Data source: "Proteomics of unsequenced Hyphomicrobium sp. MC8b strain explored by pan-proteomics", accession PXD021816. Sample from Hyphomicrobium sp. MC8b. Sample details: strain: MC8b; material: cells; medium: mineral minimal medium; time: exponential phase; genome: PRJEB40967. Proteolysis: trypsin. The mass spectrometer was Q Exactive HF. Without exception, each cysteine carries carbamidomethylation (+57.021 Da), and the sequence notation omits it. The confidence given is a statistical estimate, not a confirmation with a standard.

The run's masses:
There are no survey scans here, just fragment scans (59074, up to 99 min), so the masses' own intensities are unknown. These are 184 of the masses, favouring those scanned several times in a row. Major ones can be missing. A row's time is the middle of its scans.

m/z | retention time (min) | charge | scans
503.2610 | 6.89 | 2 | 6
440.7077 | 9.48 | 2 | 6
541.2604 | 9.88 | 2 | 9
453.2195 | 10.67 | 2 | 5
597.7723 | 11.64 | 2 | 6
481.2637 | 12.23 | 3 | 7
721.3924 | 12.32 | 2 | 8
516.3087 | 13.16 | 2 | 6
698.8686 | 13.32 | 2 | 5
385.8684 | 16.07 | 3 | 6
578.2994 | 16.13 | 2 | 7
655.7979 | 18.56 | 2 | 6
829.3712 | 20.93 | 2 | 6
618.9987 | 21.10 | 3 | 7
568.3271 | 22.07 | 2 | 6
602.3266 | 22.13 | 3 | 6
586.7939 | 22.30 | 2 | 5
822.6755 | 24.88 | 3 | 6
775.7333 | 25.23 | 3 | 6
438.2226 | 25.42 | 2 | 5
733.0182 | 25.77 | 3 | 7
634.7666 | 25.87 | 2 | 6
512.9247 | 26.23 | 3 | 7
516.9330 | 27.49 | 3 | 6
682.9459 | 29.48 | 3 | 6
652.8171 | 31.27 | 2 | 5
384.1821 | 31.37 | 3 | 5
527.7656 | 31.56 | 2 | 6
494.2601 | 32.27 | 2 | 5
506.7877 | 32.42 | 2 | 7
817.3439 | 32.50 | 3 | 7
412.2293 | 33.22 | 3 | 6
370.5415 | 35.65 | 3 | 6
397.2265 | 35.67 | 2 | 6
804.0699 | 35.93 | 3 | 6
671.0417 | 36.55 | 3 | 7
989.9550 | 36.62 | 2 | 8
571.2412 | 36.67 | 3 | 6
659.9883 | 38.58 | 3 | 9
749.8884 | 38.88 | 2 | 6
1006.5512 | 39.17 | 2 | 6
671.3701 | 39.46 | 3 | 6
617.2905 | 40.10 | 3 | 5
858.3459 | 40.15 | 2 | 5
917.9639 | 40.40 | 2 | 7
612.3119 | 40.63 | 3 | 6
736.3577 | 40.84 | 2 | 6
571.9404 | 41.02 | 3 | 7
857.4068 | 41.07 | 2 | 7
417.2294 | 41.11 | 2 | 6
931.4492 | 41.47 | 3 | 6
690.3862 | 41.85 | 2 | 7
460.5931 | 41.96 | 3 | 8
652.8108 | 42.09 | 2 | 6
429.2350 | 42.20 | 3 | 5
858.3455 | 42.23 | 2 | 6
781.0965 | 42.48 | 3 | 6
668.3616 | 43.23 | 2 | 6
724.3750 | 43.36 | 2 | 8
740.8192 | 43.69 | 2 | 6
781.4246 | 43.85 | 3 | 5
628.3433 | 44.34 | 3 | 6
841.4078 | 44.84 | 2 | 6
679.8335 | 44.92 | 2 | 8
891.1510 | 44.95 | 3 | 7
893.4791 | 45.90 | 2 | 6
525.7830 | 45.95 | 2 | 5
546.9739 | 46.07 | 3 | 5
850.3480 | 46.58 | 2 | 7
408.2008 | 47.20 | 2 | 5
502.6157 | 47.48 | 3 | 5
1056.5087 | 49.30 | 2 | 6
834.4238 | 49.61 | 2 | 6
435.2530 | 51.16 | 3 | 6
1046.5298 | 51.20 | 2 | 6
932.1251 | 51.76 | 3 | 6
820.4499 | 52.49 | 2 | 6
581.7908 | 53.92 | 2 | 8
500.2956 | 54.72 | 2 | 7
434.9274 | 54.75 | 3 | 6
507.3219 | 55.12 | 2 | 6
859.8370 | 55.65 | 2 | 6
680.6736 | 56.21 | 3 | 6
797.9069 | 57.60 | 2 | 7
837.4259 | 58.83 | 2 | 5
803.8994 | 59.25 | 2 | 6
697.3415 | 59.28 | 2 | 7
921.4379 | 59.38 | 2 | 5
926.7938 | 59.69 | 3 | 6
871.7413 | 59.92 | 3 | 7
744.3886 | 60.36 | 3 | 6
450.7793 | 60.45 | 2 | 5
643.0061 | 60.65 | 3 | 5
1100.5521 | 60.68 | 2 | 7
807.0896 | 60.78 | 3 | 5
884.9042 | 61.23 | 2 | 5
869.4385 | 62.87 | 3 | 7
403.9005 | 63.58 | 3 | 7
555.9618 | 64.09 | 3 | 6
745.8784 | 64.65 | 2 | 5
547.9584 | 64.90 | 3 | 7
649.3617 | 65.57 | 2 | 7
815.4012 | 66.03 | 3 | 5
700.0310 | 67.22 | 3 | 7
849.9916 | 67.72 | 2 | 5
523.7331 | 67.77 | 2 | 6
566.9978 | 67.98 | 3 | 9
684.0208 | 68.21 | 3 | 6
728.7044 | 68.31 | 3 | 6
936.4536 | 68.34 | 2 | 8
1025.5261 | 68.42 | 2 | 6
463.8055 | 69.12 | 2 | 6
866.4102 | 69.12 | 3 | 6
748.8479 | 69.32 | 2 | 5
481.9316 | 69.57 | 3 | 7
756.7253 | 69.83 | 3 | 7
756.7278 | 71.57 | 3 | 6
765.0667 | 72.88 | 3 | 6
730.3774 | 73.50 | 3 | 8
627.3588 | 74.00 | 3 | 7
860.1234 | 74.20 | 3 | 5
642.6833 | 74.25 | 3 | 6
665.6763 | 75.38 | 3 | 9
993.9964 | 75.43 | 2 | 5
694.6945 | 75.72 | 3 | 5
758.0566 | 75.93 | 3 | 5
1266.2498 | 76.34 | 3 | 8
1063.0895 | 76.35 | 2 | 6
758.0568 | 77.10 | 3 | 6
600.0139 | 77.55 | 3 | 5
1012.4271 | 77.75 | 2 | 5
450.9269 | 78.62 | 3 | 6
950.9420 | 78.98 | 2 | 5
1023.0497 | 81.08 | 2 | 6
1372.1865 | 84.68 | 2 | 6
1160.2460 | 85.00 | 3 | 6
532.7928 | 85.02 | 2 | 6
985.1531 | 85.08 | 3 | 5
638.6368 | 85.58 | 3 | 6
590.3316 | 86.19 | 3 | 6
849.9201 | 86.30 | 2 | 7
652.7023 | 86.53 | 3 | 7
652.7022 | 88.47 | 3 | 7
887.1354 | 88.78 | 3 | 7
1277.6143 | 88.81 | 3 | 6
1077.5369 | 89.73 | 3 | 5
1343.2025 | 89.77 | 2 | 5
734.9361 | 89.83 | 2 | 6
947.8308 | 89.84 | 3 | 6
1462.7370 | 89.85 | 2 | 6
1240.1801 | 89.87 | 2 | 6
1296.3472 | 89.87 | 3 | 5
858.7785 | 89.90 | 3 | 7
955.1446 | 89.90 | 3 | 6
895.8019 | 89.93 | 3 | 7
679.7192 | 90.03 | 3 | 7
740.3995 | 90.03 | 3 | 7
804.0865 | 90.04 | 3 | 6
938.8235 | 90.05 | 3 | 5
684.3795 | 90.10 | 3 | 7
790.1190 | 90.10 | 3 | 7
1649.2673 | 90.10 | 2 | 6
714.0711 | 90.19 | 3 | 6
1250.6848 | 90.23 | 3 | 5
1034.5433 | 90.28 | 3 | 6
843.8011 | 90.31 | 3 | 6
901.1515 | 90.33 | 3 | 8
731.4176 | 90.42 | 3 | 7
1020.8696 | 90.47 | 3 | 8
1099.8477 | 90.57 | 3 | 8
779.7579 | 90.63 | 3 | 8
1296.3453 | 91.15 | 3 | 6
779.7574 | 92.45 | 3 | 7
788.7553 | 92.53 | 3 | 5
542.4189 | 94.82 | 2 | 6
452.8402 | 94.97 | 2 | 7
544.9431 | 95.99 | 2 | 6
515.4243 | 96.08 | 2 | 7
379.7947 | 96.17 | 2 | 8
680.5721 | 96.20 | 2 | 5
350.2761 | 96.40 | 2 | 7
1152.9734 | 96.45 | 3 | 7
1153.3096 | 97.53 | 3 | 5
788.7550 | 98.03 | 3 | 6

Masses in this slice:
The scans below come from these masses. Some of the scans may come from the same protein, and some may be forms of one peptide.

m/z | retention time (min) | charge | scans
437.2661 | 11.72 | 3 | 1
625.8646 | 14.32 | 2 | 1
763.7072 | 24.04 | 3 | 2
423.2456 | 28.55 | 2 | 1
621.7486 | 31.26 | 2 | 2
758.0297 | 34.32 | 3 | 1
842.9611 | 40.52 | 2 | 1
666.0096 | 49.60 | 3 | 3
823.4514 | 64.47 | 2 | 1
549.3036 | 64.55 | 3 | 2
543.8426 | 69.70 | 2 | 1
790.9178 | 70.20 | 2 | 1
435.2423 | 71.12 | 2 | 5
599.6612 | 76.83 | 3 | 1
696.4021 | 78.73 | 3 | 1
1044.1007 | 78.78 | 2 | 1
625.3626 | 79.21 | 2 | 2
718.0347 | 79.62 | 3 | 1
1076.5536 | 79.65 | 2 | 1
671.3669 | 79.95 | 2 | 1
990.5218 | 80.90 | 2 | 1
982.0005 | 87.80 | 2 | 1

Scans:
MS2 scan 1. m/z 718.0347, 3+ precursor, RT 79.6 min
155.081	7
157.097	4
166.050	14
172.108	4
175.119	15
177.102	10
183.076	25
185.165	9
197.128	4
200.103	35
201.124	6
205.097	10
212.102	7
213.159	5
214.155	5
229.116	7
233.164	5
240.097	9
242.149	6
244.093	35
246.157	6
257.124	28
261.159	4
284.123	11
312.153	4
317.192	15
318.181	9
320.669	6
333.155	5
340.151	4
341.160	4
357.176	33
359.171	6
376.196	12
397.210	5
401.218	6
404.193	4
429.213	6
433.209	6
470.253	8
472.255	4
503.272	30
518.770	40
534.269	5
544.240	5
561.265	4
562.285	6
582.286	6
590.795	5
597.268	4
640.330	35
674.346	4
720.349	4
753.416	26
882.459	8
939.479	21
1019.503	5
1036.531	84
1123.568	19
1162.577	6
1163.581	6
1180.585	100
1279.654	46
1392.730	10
What it could be:
1) AQGFIDQLVGSPGELHWAAR: 0.99
Peaks accounted for: 155.081 int. PG | 157.097 int. VG | 172.108 a(2) | 175.119 y(1) | 177.102 int. GF-28 | 183.076 b(2)-17 | 185.165 int. LV-28 | 200.103 b(2) | 201.124 int. ID-28 | 205.097 int. GF | 213.159 int. LV | 214.155 int. QL-28 | 229.116 int. ID | 233.164 int. FI-28 | 240.097 b(3)-17 | 242.149 int. QL | 244.093 int. DQ | 246.157 y(2) | 257.124 b(3) | 261.159 int. FI | 284.123 int. PGE | 312.153 y(5)-17^2 | 317.192 y(3) | 318.181 int. GFI | 320.669 y(5)^2 | 333.155 int. QGF | 357.176 int. IDQ | 376.196 a(4) | 397.210 int. PGEL | 404.193 b(4) | 433.209 int. GFID | 503.272 y(4) | 518.770 y(9)^2 | 534.269 int. PGELH | 562.285 y(10)^2 | 582.286 y(11)-17^2 | 590.795 y(11)^2 | 640.330 y(5) | 720.349 int. PGELHW | 753.416 y(6) | 882.459 y(7) | 939.479 y(8) | 1019.503 y(9)-17 | 1036.531 y(9) | 1123.568 y(10) | 1162.577 y(11)-18 | 1163.581 y(11)-18 iso1 | 1180.585 y(11) | 1279.654 y(12) | 1392.730 y(13)

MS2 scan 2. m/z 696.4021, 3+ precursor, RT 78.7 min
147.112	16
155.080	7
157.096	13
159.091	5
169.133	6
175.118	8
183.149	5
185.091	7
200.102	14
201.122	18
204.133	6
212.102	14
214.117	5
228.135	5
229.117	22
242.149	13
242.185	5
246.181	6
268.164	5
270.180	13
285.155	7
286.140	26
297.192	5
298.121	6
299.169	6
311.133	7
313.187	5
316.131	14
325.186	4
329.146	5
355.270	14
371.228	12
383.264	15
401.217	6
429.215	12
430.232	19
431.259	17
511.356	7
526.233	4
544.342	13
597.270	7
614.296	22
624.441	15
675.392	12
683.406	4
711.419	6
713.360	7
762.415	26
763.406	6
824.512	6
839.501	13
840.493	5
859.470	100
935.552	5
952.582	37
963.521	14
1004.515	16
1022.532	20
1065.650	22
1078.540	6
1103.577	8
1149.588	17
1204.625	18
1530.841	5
What it could be:
1) IKVIGVE[Methyl]AQLYPSMLNAVK: 0.45
2) IK[Methyl]VIGVEAQLYPSMLNAVK: 0.25
The doubt is over which residue is modified.
Fragments explained for the leading candidate: 147.112 y(1) | 157.096 int. GV | 185.091 int. PS | 200.102 int. AQ | 228.135 int. LN | 242.149 int. QL | 242.185 b(2) | 246.181 y(2) | 270.180 int. VIG | 285.155 int. NAV | 298.121 int. PSM-18 | 299.169 int. LNA | 313.187 int. AQL | 316.131 int. PSM | 429.215 int. PSML | 430.232 y(8)^2 | 431.259 y(4) | 511.356 b(5) | 544.342 y(5) | 614.296 int. PSMLNA | 675.392 y(6) | 762.415 y(7) | 824.512 b(8) | 859.470 y(8) | 935.552 b(9)-17 | 952.582 b(9) | 1004.515 y(9)-18 | 1022.532 y(9) | 1065.650 b(10)

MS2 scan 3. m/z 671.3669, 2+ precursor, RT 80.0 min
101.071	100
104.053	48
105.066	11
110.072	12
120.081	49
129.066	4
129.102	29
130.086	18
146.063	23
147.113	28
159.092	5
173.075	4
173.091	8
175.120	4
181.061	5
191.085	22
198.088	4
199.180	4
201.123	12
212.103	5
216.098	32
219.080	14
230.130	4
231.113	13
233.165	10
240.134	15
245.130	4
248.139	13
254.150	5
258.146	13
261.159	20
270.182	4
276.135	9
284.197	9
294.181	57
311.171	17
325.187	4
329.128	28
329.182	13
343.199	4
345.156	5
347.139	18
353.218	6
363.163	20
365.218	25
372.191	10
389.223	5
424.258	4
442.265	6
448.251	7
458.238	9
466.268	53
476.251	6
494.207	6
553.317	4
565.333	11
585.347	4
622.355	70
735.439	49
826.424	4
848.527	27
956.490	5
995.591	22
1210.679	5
What it could be:
1) MSQFLLGVTAFK: 0.99
Peaks accounted for: 101.071 Q immonium | 104.053 M immonium | 120.081 F immonium | 129.102 y(1)-18 | 130.086 y(1)-17 | 147.113 y(1) | 173.091 int. TA | 191.085 a(2) | 198.088 int. SQ-18 | 201.123 int. VT | 216.098 int. SQ | 219.080 b(2) | 233.165 int. FL-28 | 240.134 int. GVT-18 | 248.139 int. QF-28 | 258.146 int. GVT | 261.159 int. FL | 270.182 int. LGV | 276.135 int. QF | 284.197 int. LLG | 294.181 y(2) | 329.128 b(3)-18 | 329.182 int. GVTA | 345.156 int. SQF-18 | 347.139 b(3) | 363.163 int. SQF | 365.218 y(3) | 448.251 y(4)-18 | 466.268 y(4) | 476.251 int. SQFL | 494.207 b(4) | 565.333 y(5) | 622.355 y(6) | 735.439 y(7) | 848.527 y(8) | 995.591 y(9) | 1210.679 y(11)

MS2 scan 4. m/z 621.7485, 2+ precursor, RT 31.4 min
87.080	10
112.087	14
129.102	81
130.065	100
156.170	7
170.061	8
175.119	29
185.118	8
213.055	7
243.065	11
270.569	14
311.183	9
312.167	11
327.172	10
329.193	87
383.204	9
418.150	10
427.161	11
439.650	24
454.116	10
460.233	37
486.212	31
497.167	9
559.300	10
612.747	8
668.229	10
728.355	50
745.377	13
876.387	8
What it could be: unknown

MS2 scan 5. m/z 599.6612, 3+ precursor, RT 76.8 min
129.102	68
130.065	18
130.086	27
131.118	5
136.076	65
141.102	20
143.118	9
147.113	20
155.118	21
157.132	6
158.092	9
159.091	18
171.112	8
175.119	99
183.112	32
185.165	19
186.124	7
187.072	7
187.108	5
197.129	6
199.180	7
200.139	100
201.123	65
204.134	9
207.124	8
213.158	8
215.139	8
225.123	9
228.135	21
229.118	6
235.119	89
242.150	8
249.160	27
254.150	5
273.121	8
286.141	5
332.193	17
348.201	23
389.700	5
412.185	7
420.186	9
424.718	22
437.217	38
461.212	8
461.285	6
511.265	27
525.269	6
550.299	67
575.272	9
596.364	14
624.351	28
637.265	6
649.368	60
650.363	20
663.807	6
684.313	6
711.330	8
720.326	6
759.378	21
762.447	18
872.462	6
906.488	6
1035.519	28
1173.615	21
What it could be:
1) YLPHLPAGGEIVIFDR: 0.99
Peaks accounted for: 136.076 Y immonium | 158.092 y(1)-17 | 175.119 y(1) | 249.160 a(2) | 273.121 y(2)-17 | 348.201 int. LPH | 412.185 int. PAGGE | 420.186 y(3)-17 | 437.217 y(3) | 461.285 int. LPHL | 511.265 b(4) | 525.269 int. PAGGEI | 550.299 y(4) | 624.351 b(5) | 649.368 y(5) | 762.447 y(6) | 906.488 b(9) | 1035.519 b(10) | 1173.615 y(11)

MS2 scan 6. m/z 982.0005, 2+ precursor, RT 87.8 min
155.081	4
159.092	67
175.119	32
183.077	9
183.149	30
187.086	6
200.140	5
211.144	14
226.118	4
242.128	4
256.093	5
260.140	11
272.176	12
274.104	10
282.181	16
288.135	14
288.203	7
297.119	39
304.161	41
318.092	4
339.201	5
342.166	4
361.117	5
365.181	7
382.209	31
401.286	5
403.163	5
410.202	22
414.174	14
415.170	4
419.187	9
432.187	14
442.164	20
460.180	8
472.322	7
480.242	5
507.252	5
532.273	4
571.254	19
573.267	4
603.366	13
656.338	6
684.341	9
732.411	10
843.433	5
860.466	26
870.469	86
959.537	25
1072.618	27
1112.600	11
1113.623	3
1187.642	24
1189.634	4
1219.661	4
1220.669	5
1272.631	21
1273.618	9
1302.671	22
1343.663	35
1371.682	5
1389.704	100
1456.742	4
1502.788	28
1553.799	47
What it could be:
1) [Gln->pyro-Glu]-QANIPIACEIPQLIDER: 0.99
Peaks accounted for: 155.081 a(2) | 175.119 y(1) | 183.077 b(2) | 282.181 int. PIA | 297.119 b(3) | 304.161 y(2) | 339.201 int. IPQ | 361.117 int. ACE | 382.209 a(4) | 403.163 int. CEI | 410.202 b(4) | 419.187 y(3) | 507.252 b(5) | 532.273 y(4) | 571.254 int. PIACE | 684.341 int. PIACEI | 870.469 y(7) | 1112.600 y(9) | 1272.631 y(10) | 1343.663 y(11) | 1456.742 y(12) | 1553.799 y(13)

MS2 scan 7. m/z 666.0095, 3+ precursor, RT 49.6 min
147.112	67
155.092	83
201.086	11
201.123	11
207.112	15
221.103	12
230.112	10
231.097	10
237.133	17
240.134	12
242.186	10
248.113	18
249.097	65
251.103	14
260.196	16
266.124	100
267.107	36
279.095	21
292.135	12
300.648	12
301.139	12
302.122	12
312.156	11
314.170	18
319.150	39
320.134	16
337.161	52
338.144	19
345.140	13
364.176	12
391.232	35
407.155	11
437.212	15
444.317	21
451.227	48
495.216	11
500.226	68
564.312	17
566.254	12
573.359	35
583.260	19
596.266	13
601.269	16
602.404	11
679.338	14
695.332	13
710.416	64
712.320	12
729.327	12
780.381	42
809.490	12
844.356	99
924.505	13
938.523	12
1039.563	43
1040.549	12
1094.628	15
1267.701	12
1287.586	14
What it could be: no peptide assigned

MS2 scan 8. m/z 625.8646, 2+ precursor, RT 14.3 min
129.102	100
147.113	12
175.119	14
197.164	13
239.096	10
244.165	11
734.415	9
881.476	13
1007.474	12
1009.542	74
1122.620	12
What it could be:
1) KLSQ[Deamidated]YLVSRR: 0.80
Peaks accounted for: 175.119 y(1) | 734.415 b(6) | 1009.542 y(8) | 1122.620 y(9)

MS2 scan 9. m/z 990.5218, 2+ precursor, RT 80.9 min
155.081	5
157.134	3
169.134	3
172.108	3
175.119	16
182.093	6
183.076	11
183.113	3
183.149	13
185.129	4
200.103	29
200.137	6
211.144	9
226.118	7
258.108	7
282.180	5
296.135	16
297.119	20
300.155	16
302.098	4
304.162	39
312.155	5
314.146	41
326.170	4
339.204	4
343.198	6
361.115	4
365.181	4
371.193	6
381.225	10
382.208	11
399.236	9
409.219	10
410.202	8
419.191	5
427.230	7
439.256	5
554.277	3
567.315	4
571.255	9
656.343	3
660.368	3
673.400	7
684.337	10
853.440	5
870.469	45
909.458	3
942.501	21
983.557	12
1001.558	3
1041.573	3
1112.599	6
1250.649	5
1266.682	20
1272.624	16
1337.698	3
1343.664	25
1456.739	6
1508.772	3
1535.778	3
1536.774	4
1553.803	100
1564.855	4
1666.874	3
Relative to scan 6, this peptide measures about 17.04 Da heavier. Recurring here: that scan's y(2), y(3), y(7), y(9), y(10), y(11), y(12) and y(13).
What it could be:
1) QANIPIACEIPQLIDER: 0.90
Peaks accounted for: 157.134 int. IA-28 | 172.108 a(2) | 175.119 y(1) | 182.093 b(2)-18 | 183.076 b(2)-17 | 183.149 int. IP-28 | 185.129 int. IA | 200.103 b(2) | 211.144 int. IP | 226.118 int. PQ | 282.180 int. PIA | 296.135 b(3)-18 | 297.119 b(3)-17 | 304.162 y(2) | 314.146 b(3) | 339.204 int. IPQ | 361.115 int. ACE | 399.236 a(4) | 409.219 b(4)-18 | 410.202 b(4)-17 | 419.191 y(3) | 427.230 b(4) | 567.315 int. PQLID | 571.255 int. PIACE | 684.337 int. PIACEI | 853.440 y(7)-17 | 870.469 y(7) | 983.557 y(8) | 1112.599 y(9) | 1272.624 y(10) | 1343.664 y(11) | 1456.739 y(12) | 1535.778 y(13)-18 | 1536.774 y(13)-17 | 1553.803 y(13) | 1666.874 y(14)

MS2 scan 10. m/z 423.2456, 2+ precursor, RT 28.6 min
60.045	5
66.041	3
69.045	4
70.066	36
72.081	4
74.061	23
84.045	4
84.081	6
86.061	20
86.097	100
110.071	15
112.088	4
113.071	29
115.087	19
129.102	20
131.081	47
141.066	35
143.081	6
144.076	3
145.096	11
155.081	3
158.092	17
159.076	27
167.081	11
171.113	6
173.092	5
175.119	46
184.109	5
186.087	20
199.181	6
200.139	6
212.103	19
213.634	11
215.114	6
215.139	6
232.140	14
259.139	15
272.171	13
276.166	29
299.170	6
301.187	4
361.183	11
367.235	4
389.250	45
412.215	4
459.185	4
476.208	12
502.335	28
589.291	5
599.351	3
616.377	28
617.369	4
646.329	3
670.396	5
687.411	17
What it could be:
1) GTANLLTR: 0.99
Peaks accounted for: 74.061 T immonium | 86.097 L/I immonium | 112.088 R-17 immonium | 131.081 a(2) | 141.066 b(2)-18 | 145.096 int. TA-28 | 155.081 int. TA-18 | 158.092 y(1)-17 | 159.076 b(2) | 173.092 int. TA | 175.119 y(1) | 186.087 int. AN | 212.103 b(3)-18 | 215.139 int. LT | 259.139 y(2)-17 | 276.166 y(2) | 299.170 int. ANL | 389.250 y(3) | 502.335 y(4) | 599.351 y(5)-17 | 616.377 y(5) | 687.411 y(6)

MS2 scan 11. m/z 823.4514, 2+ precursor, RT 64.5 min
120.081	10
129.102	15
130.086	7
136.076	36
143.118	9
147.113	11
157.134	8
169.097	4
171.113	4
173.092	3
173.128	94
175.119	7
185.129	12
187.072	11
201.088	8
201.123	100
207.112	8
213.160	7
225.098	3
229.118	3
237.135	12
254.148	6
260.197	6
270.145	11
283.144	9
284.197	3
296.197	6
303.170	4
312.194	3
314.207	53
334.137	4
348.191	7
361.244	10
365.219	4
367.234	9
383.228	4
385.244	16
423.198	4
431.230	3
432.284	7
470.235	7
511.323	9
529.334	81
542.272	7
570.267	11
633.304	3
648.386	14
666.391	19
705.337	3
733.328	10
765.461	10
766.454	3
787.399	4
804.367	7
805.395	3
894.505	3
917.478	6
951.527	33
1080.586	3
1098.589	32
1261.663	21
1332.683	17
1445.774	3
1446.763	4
What it could be:
1) TVLAYFGEVHPATLK: 0.99
Peaks accounted for: 120.081 F immonium | 129.102 y(1)-18 | 130.086 y(1)-17 | 136.076 Y immonium | 147.113 y(1) | 157.134 int. LA-28 | 169.097 int. PA | 173.092 int. AT | 173.128 a(2) | 185.129 int. LA | 187.072 int. GE | 201.123 b(2) | 213.160 int. VL | 229.118 int. EV | 237.135 int. VH | 260.197 y(2) | 270.145 int. PAT | 284.197 int. VLA | 296.197 b(3)-18 | 314.207 b(3) | 334.137 int. FGE | 348.191 int. LAY | 361.244 y(3) | 367.234 b(4)-18 | 383.228 y(7)^2 | 385.244 b(4) | 423.198 int. GEVH | 432.284 y(4) | 511.323 y(5)-18 | 529.334 y(5) | 648.386 y(6)-18 | 666.391 y(6) | 765.461 y(7) | 894.505 y(8) | 951.527 y(9) | 1080.586 y(10)-18 | 1098.589 y(10) | 1261.663 y(11) | 1332.683 y(12) | 1445.774 y(13)

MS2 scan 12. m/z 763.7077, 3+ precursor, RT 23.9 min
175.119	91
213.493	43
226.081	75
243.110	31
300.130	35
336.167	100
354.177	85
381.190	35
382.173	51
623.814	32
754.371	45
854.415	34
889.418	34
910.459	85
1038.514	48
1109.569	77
What it could be:
1) QNGVIAMSAGNHAQGVAYHAHR: 0.90
Peaks accounted for: 175.119 y(1) | 226.081 b(2)-17 | 243.110 b(2) | 300.130 b(3) | 381.190 b(4)-18 | 382.173 b(4)-17 | 623.814 y(11)^2 | 754.371 y(6) | 854.415 b(9)-18 | 889.418 y(17)^2 | 910.459 y(8) | 1038.514 y(9) | 1109.569 y(10)

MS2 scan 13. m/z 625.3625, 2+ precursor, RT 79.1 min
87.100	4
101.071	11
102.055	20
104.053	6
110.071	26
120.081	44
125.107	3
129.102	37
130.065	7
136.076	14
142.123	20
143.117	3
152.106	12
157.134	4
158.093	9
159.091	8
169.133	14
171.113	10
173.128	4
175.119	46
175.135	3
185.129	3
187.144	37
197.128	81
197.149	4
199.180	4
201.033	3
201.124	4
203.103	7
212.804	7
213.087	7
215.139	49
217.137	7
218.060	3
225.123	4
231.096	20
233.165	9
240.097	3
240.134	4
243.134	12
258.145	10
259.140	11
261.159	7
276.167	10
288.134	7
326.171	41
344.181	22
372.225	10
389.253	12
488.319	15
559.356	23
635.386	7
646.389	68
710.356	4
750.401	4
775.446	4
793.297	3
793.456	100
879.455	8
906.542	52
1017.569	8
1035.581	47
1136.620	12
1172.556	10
What it could be:
1) LTELFSAVLTR: 0.99
Peaks accounted for: 102.055 E immonium | 120.081 F immonium | 143.117 int. AV-28 | 158.093 y(1)-17 | 171.113 int. AV | 175.119 y(1) | 187.144 a(2) | 197.128 b(2)-18 | 203.103 int. TE-28 | 213.087 int. TE-18 | 215.139 b(2) | 225.123 int. EL-18 | 231.096 int. TE | 233.165 int. LF-28 | 240.134 int. SAV-18 | 243.134 int. EL | 258.145 int. SAV | 259.140 y(2)-17 | 261.159 int. LF | 276.167 y(2) | 326.171 b(3)-18 | 344.181 b(3) | 372.225 y(3)-17 | 389.253 y(3) | 488.319 y(4) | 559.356 y(5) | 646.389 y(6) | 775.446 y(7)-18 | 793.456 y(7) | 906.542 y(8) | 1017.569 y(9)-18 | 1035.581 y(9) | 1136.620 y(10)

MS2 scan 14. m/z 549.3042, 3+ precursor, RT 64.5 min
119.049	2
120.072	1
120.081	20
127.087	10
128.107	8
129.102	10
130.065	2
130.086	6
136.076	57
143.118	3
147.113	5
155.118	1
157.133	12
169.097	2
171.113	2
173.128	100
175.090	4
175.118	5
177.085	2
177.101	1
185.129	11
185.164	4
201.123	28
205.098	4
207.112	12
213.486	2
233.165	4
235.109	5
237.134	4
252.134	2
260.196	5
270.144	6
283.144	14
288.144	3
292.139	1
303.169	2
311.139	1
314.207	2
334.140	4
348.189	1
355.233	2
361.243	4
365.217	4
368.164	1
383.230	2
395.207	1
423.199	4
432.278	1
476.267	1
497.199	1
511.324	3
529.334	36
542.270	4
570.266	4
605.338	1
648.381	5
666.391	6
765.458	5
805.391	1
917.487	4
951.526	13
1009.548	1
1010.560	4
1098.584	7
The same neutral mass as scan 11, in a different charge state and at about the same time. Recurring here: scan 11's y(3), y(4), y(5), y(6), y(7), y(7)^2, y(9) and y(10).
What it could be:
1) TVLAYFGEVHPATLK: 0.99
Peaks accounted for: 120.081 F immonium | 129.102 y(1)-18 | 130.086 y(1)-17 | 136.076 Y immonium | 147.113 y(1) | 157.133 int. LA-28 | 169.097 int. PA | 173.128 a(2) | 177.101 int. FG-28 | 185.129 int. LA | 201.123 b(2) | 205.098 int. FG | 207.112 int. AY-28 | 235.109 int. AY | 237.134 int. VH | 252.134 int. PAT-18 | 260.196 y(2) | 270.144 int. PAT | 283.144 int. YF-28 | 311.139 int. YF | 314.207 b(3) | 334.140 int. FGE | 348.189 int. LAY | 361.243 y(3) | 383.230 y(7)^2 | 423.199 int. GEVH | 432.278 y(4) | 476.267 y(9)^2 | 497.199 int. YFGE | 511.324 y(5)-18 | 529.334 y(5) | 648.381 y(6)-18 | 666.391 y(6) | 765.458 y(7) | 951.526 y(9) | 1098.584 y(10)

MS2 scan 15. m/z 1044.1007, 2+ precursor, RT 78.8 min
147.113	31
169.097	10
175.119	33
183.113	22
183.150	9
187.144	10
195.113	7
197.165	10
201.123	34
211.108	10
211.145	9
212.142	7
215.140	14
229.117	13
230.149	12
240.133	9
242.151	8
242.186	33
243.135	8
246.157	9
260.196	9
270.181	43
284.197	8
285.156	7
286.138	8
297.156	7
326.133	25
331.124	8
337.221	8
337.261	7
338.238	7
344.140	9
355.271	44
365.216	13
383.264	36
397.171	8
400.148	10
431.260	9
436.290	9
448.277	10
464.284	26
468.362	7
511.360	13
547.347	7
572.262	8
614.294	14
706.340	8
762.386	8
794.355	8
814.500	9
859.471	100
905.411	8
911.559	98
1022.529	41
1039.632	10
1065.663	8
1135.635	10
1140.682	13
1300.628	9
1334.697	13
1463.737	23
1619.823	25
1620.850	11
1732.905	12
What it could be:
1) IK[Methyl]VIGVEAQLYPSMLNAVK: 0.40
Peaks accounted for: 147.113 y(1) | 270.181 int. VIG | 285.156 int. NAV | 286.138 int. GVE | 337.261 b(3)-18 | 338.238 b(3)-17 | 355.271 b(3) | 431.260 y(4) | 468.362 b(4) | 614.294 int. PSMLNA | 859.471 y(8) | 1022.529 y(9) | 1065.663 b(10) | 1135.635 y(10) | 1334.697 y(12) | 1463.737 y(13) | 1619.823 y(15) | 1732.905 y(16)

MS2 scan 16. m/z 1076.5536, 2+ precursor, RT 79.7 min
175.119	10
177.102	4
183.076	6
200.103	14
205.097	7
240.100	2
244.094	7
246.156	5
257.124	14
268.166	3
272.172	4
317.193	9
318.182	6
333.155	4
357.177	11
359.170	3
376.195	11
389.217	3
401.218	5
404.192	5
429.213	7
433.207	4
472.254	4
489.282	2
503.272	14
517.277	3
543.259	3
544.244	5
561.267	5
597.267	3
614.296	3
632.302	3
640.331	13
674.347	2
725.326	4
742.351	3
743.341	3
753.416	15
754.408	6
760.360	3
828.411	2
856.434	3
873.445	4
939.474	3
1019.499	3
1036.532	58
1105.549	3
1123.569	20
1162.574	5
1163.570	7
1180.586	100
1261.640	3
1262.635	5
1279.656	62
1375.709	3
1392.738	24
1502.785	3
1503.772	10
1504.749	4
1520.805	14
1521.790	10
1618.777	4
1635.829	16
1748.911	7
Same neutral mass as scan 1, at another charge and at about the same time. Recurring here: scan 1's y(5), y(6), y(8), y(9), y(10), y(11), y(12) and y(13).
What it could be:
1) AQGFIDQLVGSPGELHWAAR: 0.99
Peaks accounted for: 175.119 y(1) | 177.102 int. GF-28 | 183.076 b(2)-17 | 200.103 b(2) | 205.097 int. GF | 240.100 b(3)-17 | 244.094 int. DQ | 246.156 y(2) | 257.124 b(3) | 317.193 y(3) | 318.182 int. GFI | 333.155 int. QGF | 357.177 int. IDQ | 376.195 a(4) | 404.192 b(4) | 433.207 int. GFID | 489.282 a(5) | 503.272 y(4) | 517.277 b(5) | 614.296 b(6)-18 | 632.302 b(6) | 640.331 y(5) | 742.351 b(7)-18 | 743.341 b(7)-17 | 753.416 y(6) | 760.360 b(7) | 873.445 b(8) | 939.474 y(8) | 1019.499 y(9)-17 | 1036.532 y(9) | 1105.549 y(10)-18 | 1123.569 y(10) | 1162.574 y(11)-18 | 1163.570 y(11)-18 iso1 | 1180.586 y(11) | 1261.640 y(12)-18 | 1262.635 y(12)-17 | 1279.656 y(12) | 1375.709 y(13)-17 | 1392.738 y(13) | 1502.785 y(14)-18 | 1503.772 y(14)-17 | 1520.805 y(14) | 1635.829 y(15) | 1748.911 y(16)

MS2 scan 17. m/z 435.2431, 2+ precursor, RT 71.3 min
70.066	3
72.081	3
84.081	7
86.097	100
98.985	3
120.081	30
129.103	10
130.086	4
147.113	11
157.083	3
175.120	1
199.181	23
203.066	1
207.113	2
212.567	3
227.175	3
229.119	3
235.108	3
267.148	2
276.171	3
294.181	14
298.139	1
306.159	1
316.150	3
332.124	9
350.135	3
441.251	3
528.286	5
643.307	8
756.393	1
What it could be:
1) LLDSFFK: 0.90
2) LLDAYFK: 0.05
The fragments do not clearly separate these candidates.
Fragments explained for the leading candidate: 84.081 K-17 immonium | 86.097 L/I immonium | 120.081 F immonium | 129.103 y(1)-18 | 130.086 y(1)-17 | 147.113 y(1) | 199.181 a(2) | 203.066 int. DS | 207.113 int. SF-28 | 227.175 b(2) | 229.119 int. LD | 235.108 int. SF | 276.171 y(2)-18 | 294.181 y(2) | 298.139 int. LDS-18 | 316.150 int. LDS | 332.124 int. DSF-18 | 350.135 int. DSF | 441.251 y(3) | 528.286 y(4) | 643.307 y(5) | 756.393 y(6)

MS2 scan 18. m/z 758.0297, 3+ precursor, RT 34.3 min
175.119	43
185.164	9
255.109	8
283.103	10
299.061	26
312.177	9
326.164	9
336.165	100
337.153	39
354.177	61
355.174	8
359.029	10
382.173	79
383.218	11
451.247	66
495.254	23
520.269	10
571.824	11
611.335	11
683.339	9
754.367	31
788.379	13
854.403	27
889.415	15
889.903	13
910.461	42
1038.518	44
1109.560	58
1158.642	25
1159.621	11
Relative to scan 12, the neutral mass is about 17.03 Da lighter. Recurring here: scan 12's y(1), y(6), y(8), y(9), y(10) and y(17)^2. Moved by the same mass: scan 12's b(3) to 283.103.
What it could be:
1) [Gln->pyro-Glu]-QNGVIAMSAGNHAQGVAYHAHR: 0.99
Peaks accounted for: 175.119 y(1) | 255.109 a(3) | 283.103 b(3) | 312.177 y(2) | 354.177 a(4) | 382.173 b(4) | 383.218 y(3) | 495.254 b(5) | 520.269 y(4) | 683.339 y(5) | 754.367 y(6) | 788.379 y(15)^2 | 889.415 y(17)^2 | 910.461 y(8) | 1038.518 y(9) | 1109.560 y(10)

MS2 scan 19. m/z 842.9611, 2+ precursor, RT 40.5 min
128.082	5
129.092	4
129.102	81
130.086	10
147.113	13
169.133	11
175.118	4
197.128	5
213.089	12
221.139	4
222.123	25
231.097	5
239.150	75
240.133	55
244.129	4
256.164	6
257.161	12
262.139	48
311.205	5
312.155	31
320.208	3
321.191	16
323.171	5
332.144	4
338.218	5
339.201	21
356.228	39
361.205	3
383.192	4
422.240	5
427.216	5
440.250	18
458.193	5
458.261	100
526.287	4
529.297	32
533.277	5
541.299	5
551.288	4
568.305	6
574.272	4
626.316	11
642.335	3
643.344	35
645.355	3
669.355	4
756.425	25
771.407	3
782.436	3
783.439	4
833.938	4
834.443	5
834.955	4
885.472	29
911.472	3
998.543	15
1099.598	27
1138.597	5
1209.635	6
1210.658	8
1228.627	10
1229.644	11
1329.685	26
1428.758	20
What it could be: no confident match

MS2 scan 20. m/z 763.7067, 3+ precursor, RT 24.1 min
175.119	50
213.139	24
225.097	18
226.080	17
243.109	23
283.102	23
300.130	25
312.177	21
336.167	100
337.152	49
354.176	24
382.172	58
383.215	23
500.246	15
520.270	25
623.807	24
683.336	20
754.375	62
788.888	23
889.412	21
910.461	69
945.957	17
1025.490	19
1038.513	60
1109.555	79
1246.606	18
The same precursor as scan 12 and at about the same time. Recurring here: scan 12's b(3), y(1), y(6), y(8), y(9), y(10), y(11)^2 and y(17)^2.
What it could be:
1) QNGVIAMSAGNHAQGVAYHAHR: 0.99
Peaks accounted for: 175.119 y(1) | 225.097 b(2)-18 | 226.080 b(2)-17 | 243.109 b(2) | 283.102 b(3)-17 | 300.130 b(3) | 312.177 y(2) | 382.172 b(4)-17 | 383.215 y(3) | 520.270 y(4) | 623.807 y(11)^2 | 683.336 y(5) | 754.375 y(6) | 889.412 y(17)^2 | 910.461 y(8) | 945.957 y(18)^2 | 1025.490 b(11)-18 | 1038.513 y(9) | 1109.555 y(10) | 1246.606 y(11)

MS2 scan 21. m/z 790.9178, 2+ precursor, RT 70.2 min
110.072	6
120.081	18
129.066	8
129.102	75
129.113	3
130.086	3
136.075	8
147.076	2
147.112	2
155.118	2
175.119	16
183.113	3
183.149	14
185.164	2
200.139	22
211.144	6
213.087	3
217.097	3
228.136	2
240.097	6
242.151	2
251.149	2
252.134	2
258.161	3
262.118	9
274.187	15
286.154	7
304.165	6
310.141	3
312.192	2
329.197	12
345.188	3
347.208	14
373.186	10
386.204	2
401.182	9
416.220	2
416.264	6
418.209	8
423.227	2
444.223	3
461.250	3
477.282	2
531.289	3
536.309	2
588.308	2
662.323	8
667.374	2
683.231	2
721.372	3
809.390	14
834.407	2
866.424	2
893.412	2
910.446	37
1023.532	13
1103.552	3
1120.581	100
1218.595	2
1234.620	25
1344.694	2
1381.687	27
What it could be:
1) AKFNPITFMQEVR: 0.99
Peaks accounted for: 120.081 F immonium | 129.113 R immonium | 175.119 y(1) | 183.113 b(2)-17 | 183.149 int. PI-28 | 200.139 b(2) | 211.144 int. PI | 262.118 int. FN | 274.187 y(2) | 312.192 int. PIT | 329.197 b(3)-18 | 347.208 b(3) | 386.204 y(3)-17 | 444.223 b(4)-17 | 461.250 b(4) | 531.289 y(4) | 662.323 y(5) | 809.390 y(6) | 893.412 y(7)-17 | 910.446 y(7) | 1023.532 y(8) | 1103.552 y(9)-17 | 1120.581 y(9) | 1234.620 y(10) | 1381.687 y(11)

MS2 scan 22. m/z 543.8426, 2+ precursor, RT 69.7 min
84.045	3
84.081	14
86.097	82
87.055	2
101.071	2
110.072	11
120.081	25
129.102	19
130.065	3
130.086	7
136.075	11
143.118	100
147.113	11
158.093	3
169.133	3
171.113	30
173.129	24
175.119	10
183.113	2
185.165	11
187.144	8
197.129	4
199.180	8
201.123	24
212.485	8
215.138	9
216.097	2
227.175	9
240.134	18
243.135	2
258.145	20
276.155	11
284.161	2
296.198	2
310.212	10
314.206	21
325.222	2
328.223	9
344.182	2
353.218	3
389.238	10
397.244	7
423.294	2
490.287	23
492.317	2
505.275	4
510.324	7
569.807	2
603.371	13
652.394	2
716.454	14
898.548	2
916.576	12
What it could be:
1) AVSLLITIEK: 0.99
Peaks accounted for: 84.045 E-18 immonium | 84.081 K-17 immonium | 86.097 L/I immonium | 129.102 y(1)-18 | 130.086 y(1)-17 | 143.118 a(2) | 147.113 y(1) | 171.113 b(2) | 173.129 int. SL-28 | 183.113 int. SL-18 | 187.144 int. IT-28 | 197.129 int. IT-18 | 199.180 int. LL-28 | 201.123 int. SL | 215.138 int. IT | 227.175 int. LL | 240.134 b(3)-18 | 243.135 int. IE | 258.145 b(3) | 276.155 y(2) | 296.198 int. SLL-18 | 310.212 int. LIT-18 | 314.206 int. SLL | 328.223 int. LIT | 344.182 int. TIE | 353.218 b(4)-18 | 389.238 y(3) | 490.287 y(4) | 603.371 y(5) | 716.454 y(6) | 916.576 y(8)

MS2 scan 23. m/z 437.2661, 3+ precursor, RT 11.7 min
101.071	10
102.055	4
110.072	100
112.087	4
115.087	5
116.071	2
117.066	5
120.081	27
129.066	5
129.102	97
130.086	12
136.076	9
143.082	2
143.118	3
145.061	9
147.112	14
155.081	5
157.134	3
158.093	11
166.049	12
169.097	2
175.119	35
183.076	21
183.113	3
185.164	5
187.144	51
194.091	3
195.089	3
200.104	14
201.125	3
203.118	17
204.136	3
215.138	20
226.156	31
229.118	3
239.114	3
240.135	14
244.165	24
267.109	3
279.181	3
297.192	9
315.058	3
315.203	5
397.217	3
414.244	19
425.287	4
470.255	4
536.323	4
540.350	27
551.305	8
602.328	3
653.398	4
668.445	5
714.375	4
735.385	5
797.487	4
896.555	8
What it could be: unassigned

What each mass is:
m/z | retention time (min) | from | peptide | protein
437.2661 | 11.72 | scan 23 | not assigned | -
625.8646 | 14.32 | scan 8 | KLSQ[Deamidated]YLVSRR (uncertain) | Uncharacterized protein (A0A1I7NW40), if the peptide is right
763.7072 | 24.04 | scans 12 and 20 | QNGVIAMSAGNHAQGVAYHAHR | Threonine dehydratase (A0A1I7NWT1)
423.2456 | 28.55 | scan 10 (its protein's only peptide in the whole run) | GTANLLTR | Protein-export membrane protein SecG (A0A1I7NW39) (rests on one peptide)
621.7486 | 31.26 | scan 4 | not assigned | -
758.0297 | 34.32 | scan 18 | [Gln->pyro-Glu]-QNGVIAMSAGNHAQGVAYHAHR | Threonine dehydratase (A0A1I7NWT1)
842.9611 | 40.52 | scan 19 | not assigned | -
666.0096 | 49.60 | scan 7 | not assigned | -
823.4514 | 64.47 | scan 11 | TVLAYFGEVHPATLK | -
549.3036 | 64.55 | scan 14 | TVLAYFGEVHPATLK | -
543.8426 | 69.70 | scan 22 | AVSLLITIEK | Threonine dehydratase (A0A1I7NWT1)
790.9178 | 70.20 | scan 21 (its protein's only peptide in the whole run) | AKFNPITFMQEVR | secE (rests on one peptide)
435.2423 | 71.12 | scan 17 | LLDSFFK | -
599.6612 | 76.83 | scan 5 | YLPHLPAGGEIVIFDR | ADP/GDP-polyphosphate phosphotransferase (A0A1I7NEQ6)
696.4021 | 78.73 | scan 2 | IKVIGVE[Methyl]AQLYPSMLNAVK (only a guess) | a variant or close relative of Threonine dehydratase (A0A1I7NWT1), if the peptide is right
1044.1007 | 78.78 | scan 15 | IK[Methyl]VIGVEAQLYPSMLNAVK (only a guess) | a variant or close relative of Threonine dehydratase (A0A1I7NWT1), if the peptide is right
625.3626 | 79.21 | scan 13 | LTELFSAVLTR | Uncharacterized protein (A0A1I7NW40)
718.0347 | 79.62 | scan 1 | AQGFIDQLVGSPGELHWAAR | -
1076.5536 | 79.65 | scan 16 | AQGFIDQLVGSPGELHWAAR | -
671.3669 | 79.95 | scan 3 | MSQFLLGVTAFK | -
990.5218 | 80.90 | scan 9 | QANIPIACEIPQLIDER | Uncharacterized protein (A0A1I7NW40)
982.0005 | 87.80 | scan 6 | [Gln->pyro-Glu]-QANIPIACEIPQLIDER | Uncharacterized protein (A0A1I7NW40)

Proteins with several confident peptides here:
- Scans 6, 9 and 13: 2 peptides of Uncharacterized protein (SAMN04488557_3897, A0A1I7NW40, Hyphomicrobium facile). These scans cover residues 113-123 and 193-209 of its 223 residues. Scan 8 may belong here too.
- Scans 12, 18, 20 and 22: 2 peptides of Threonine dehydratase (SAMN04488557_4153, A0A1I7NWT1, Hyphomicrobium facile). These scans cover residues 80-101 and 272-281 of its 418 residues. Scans 2 and 15 may belong here too.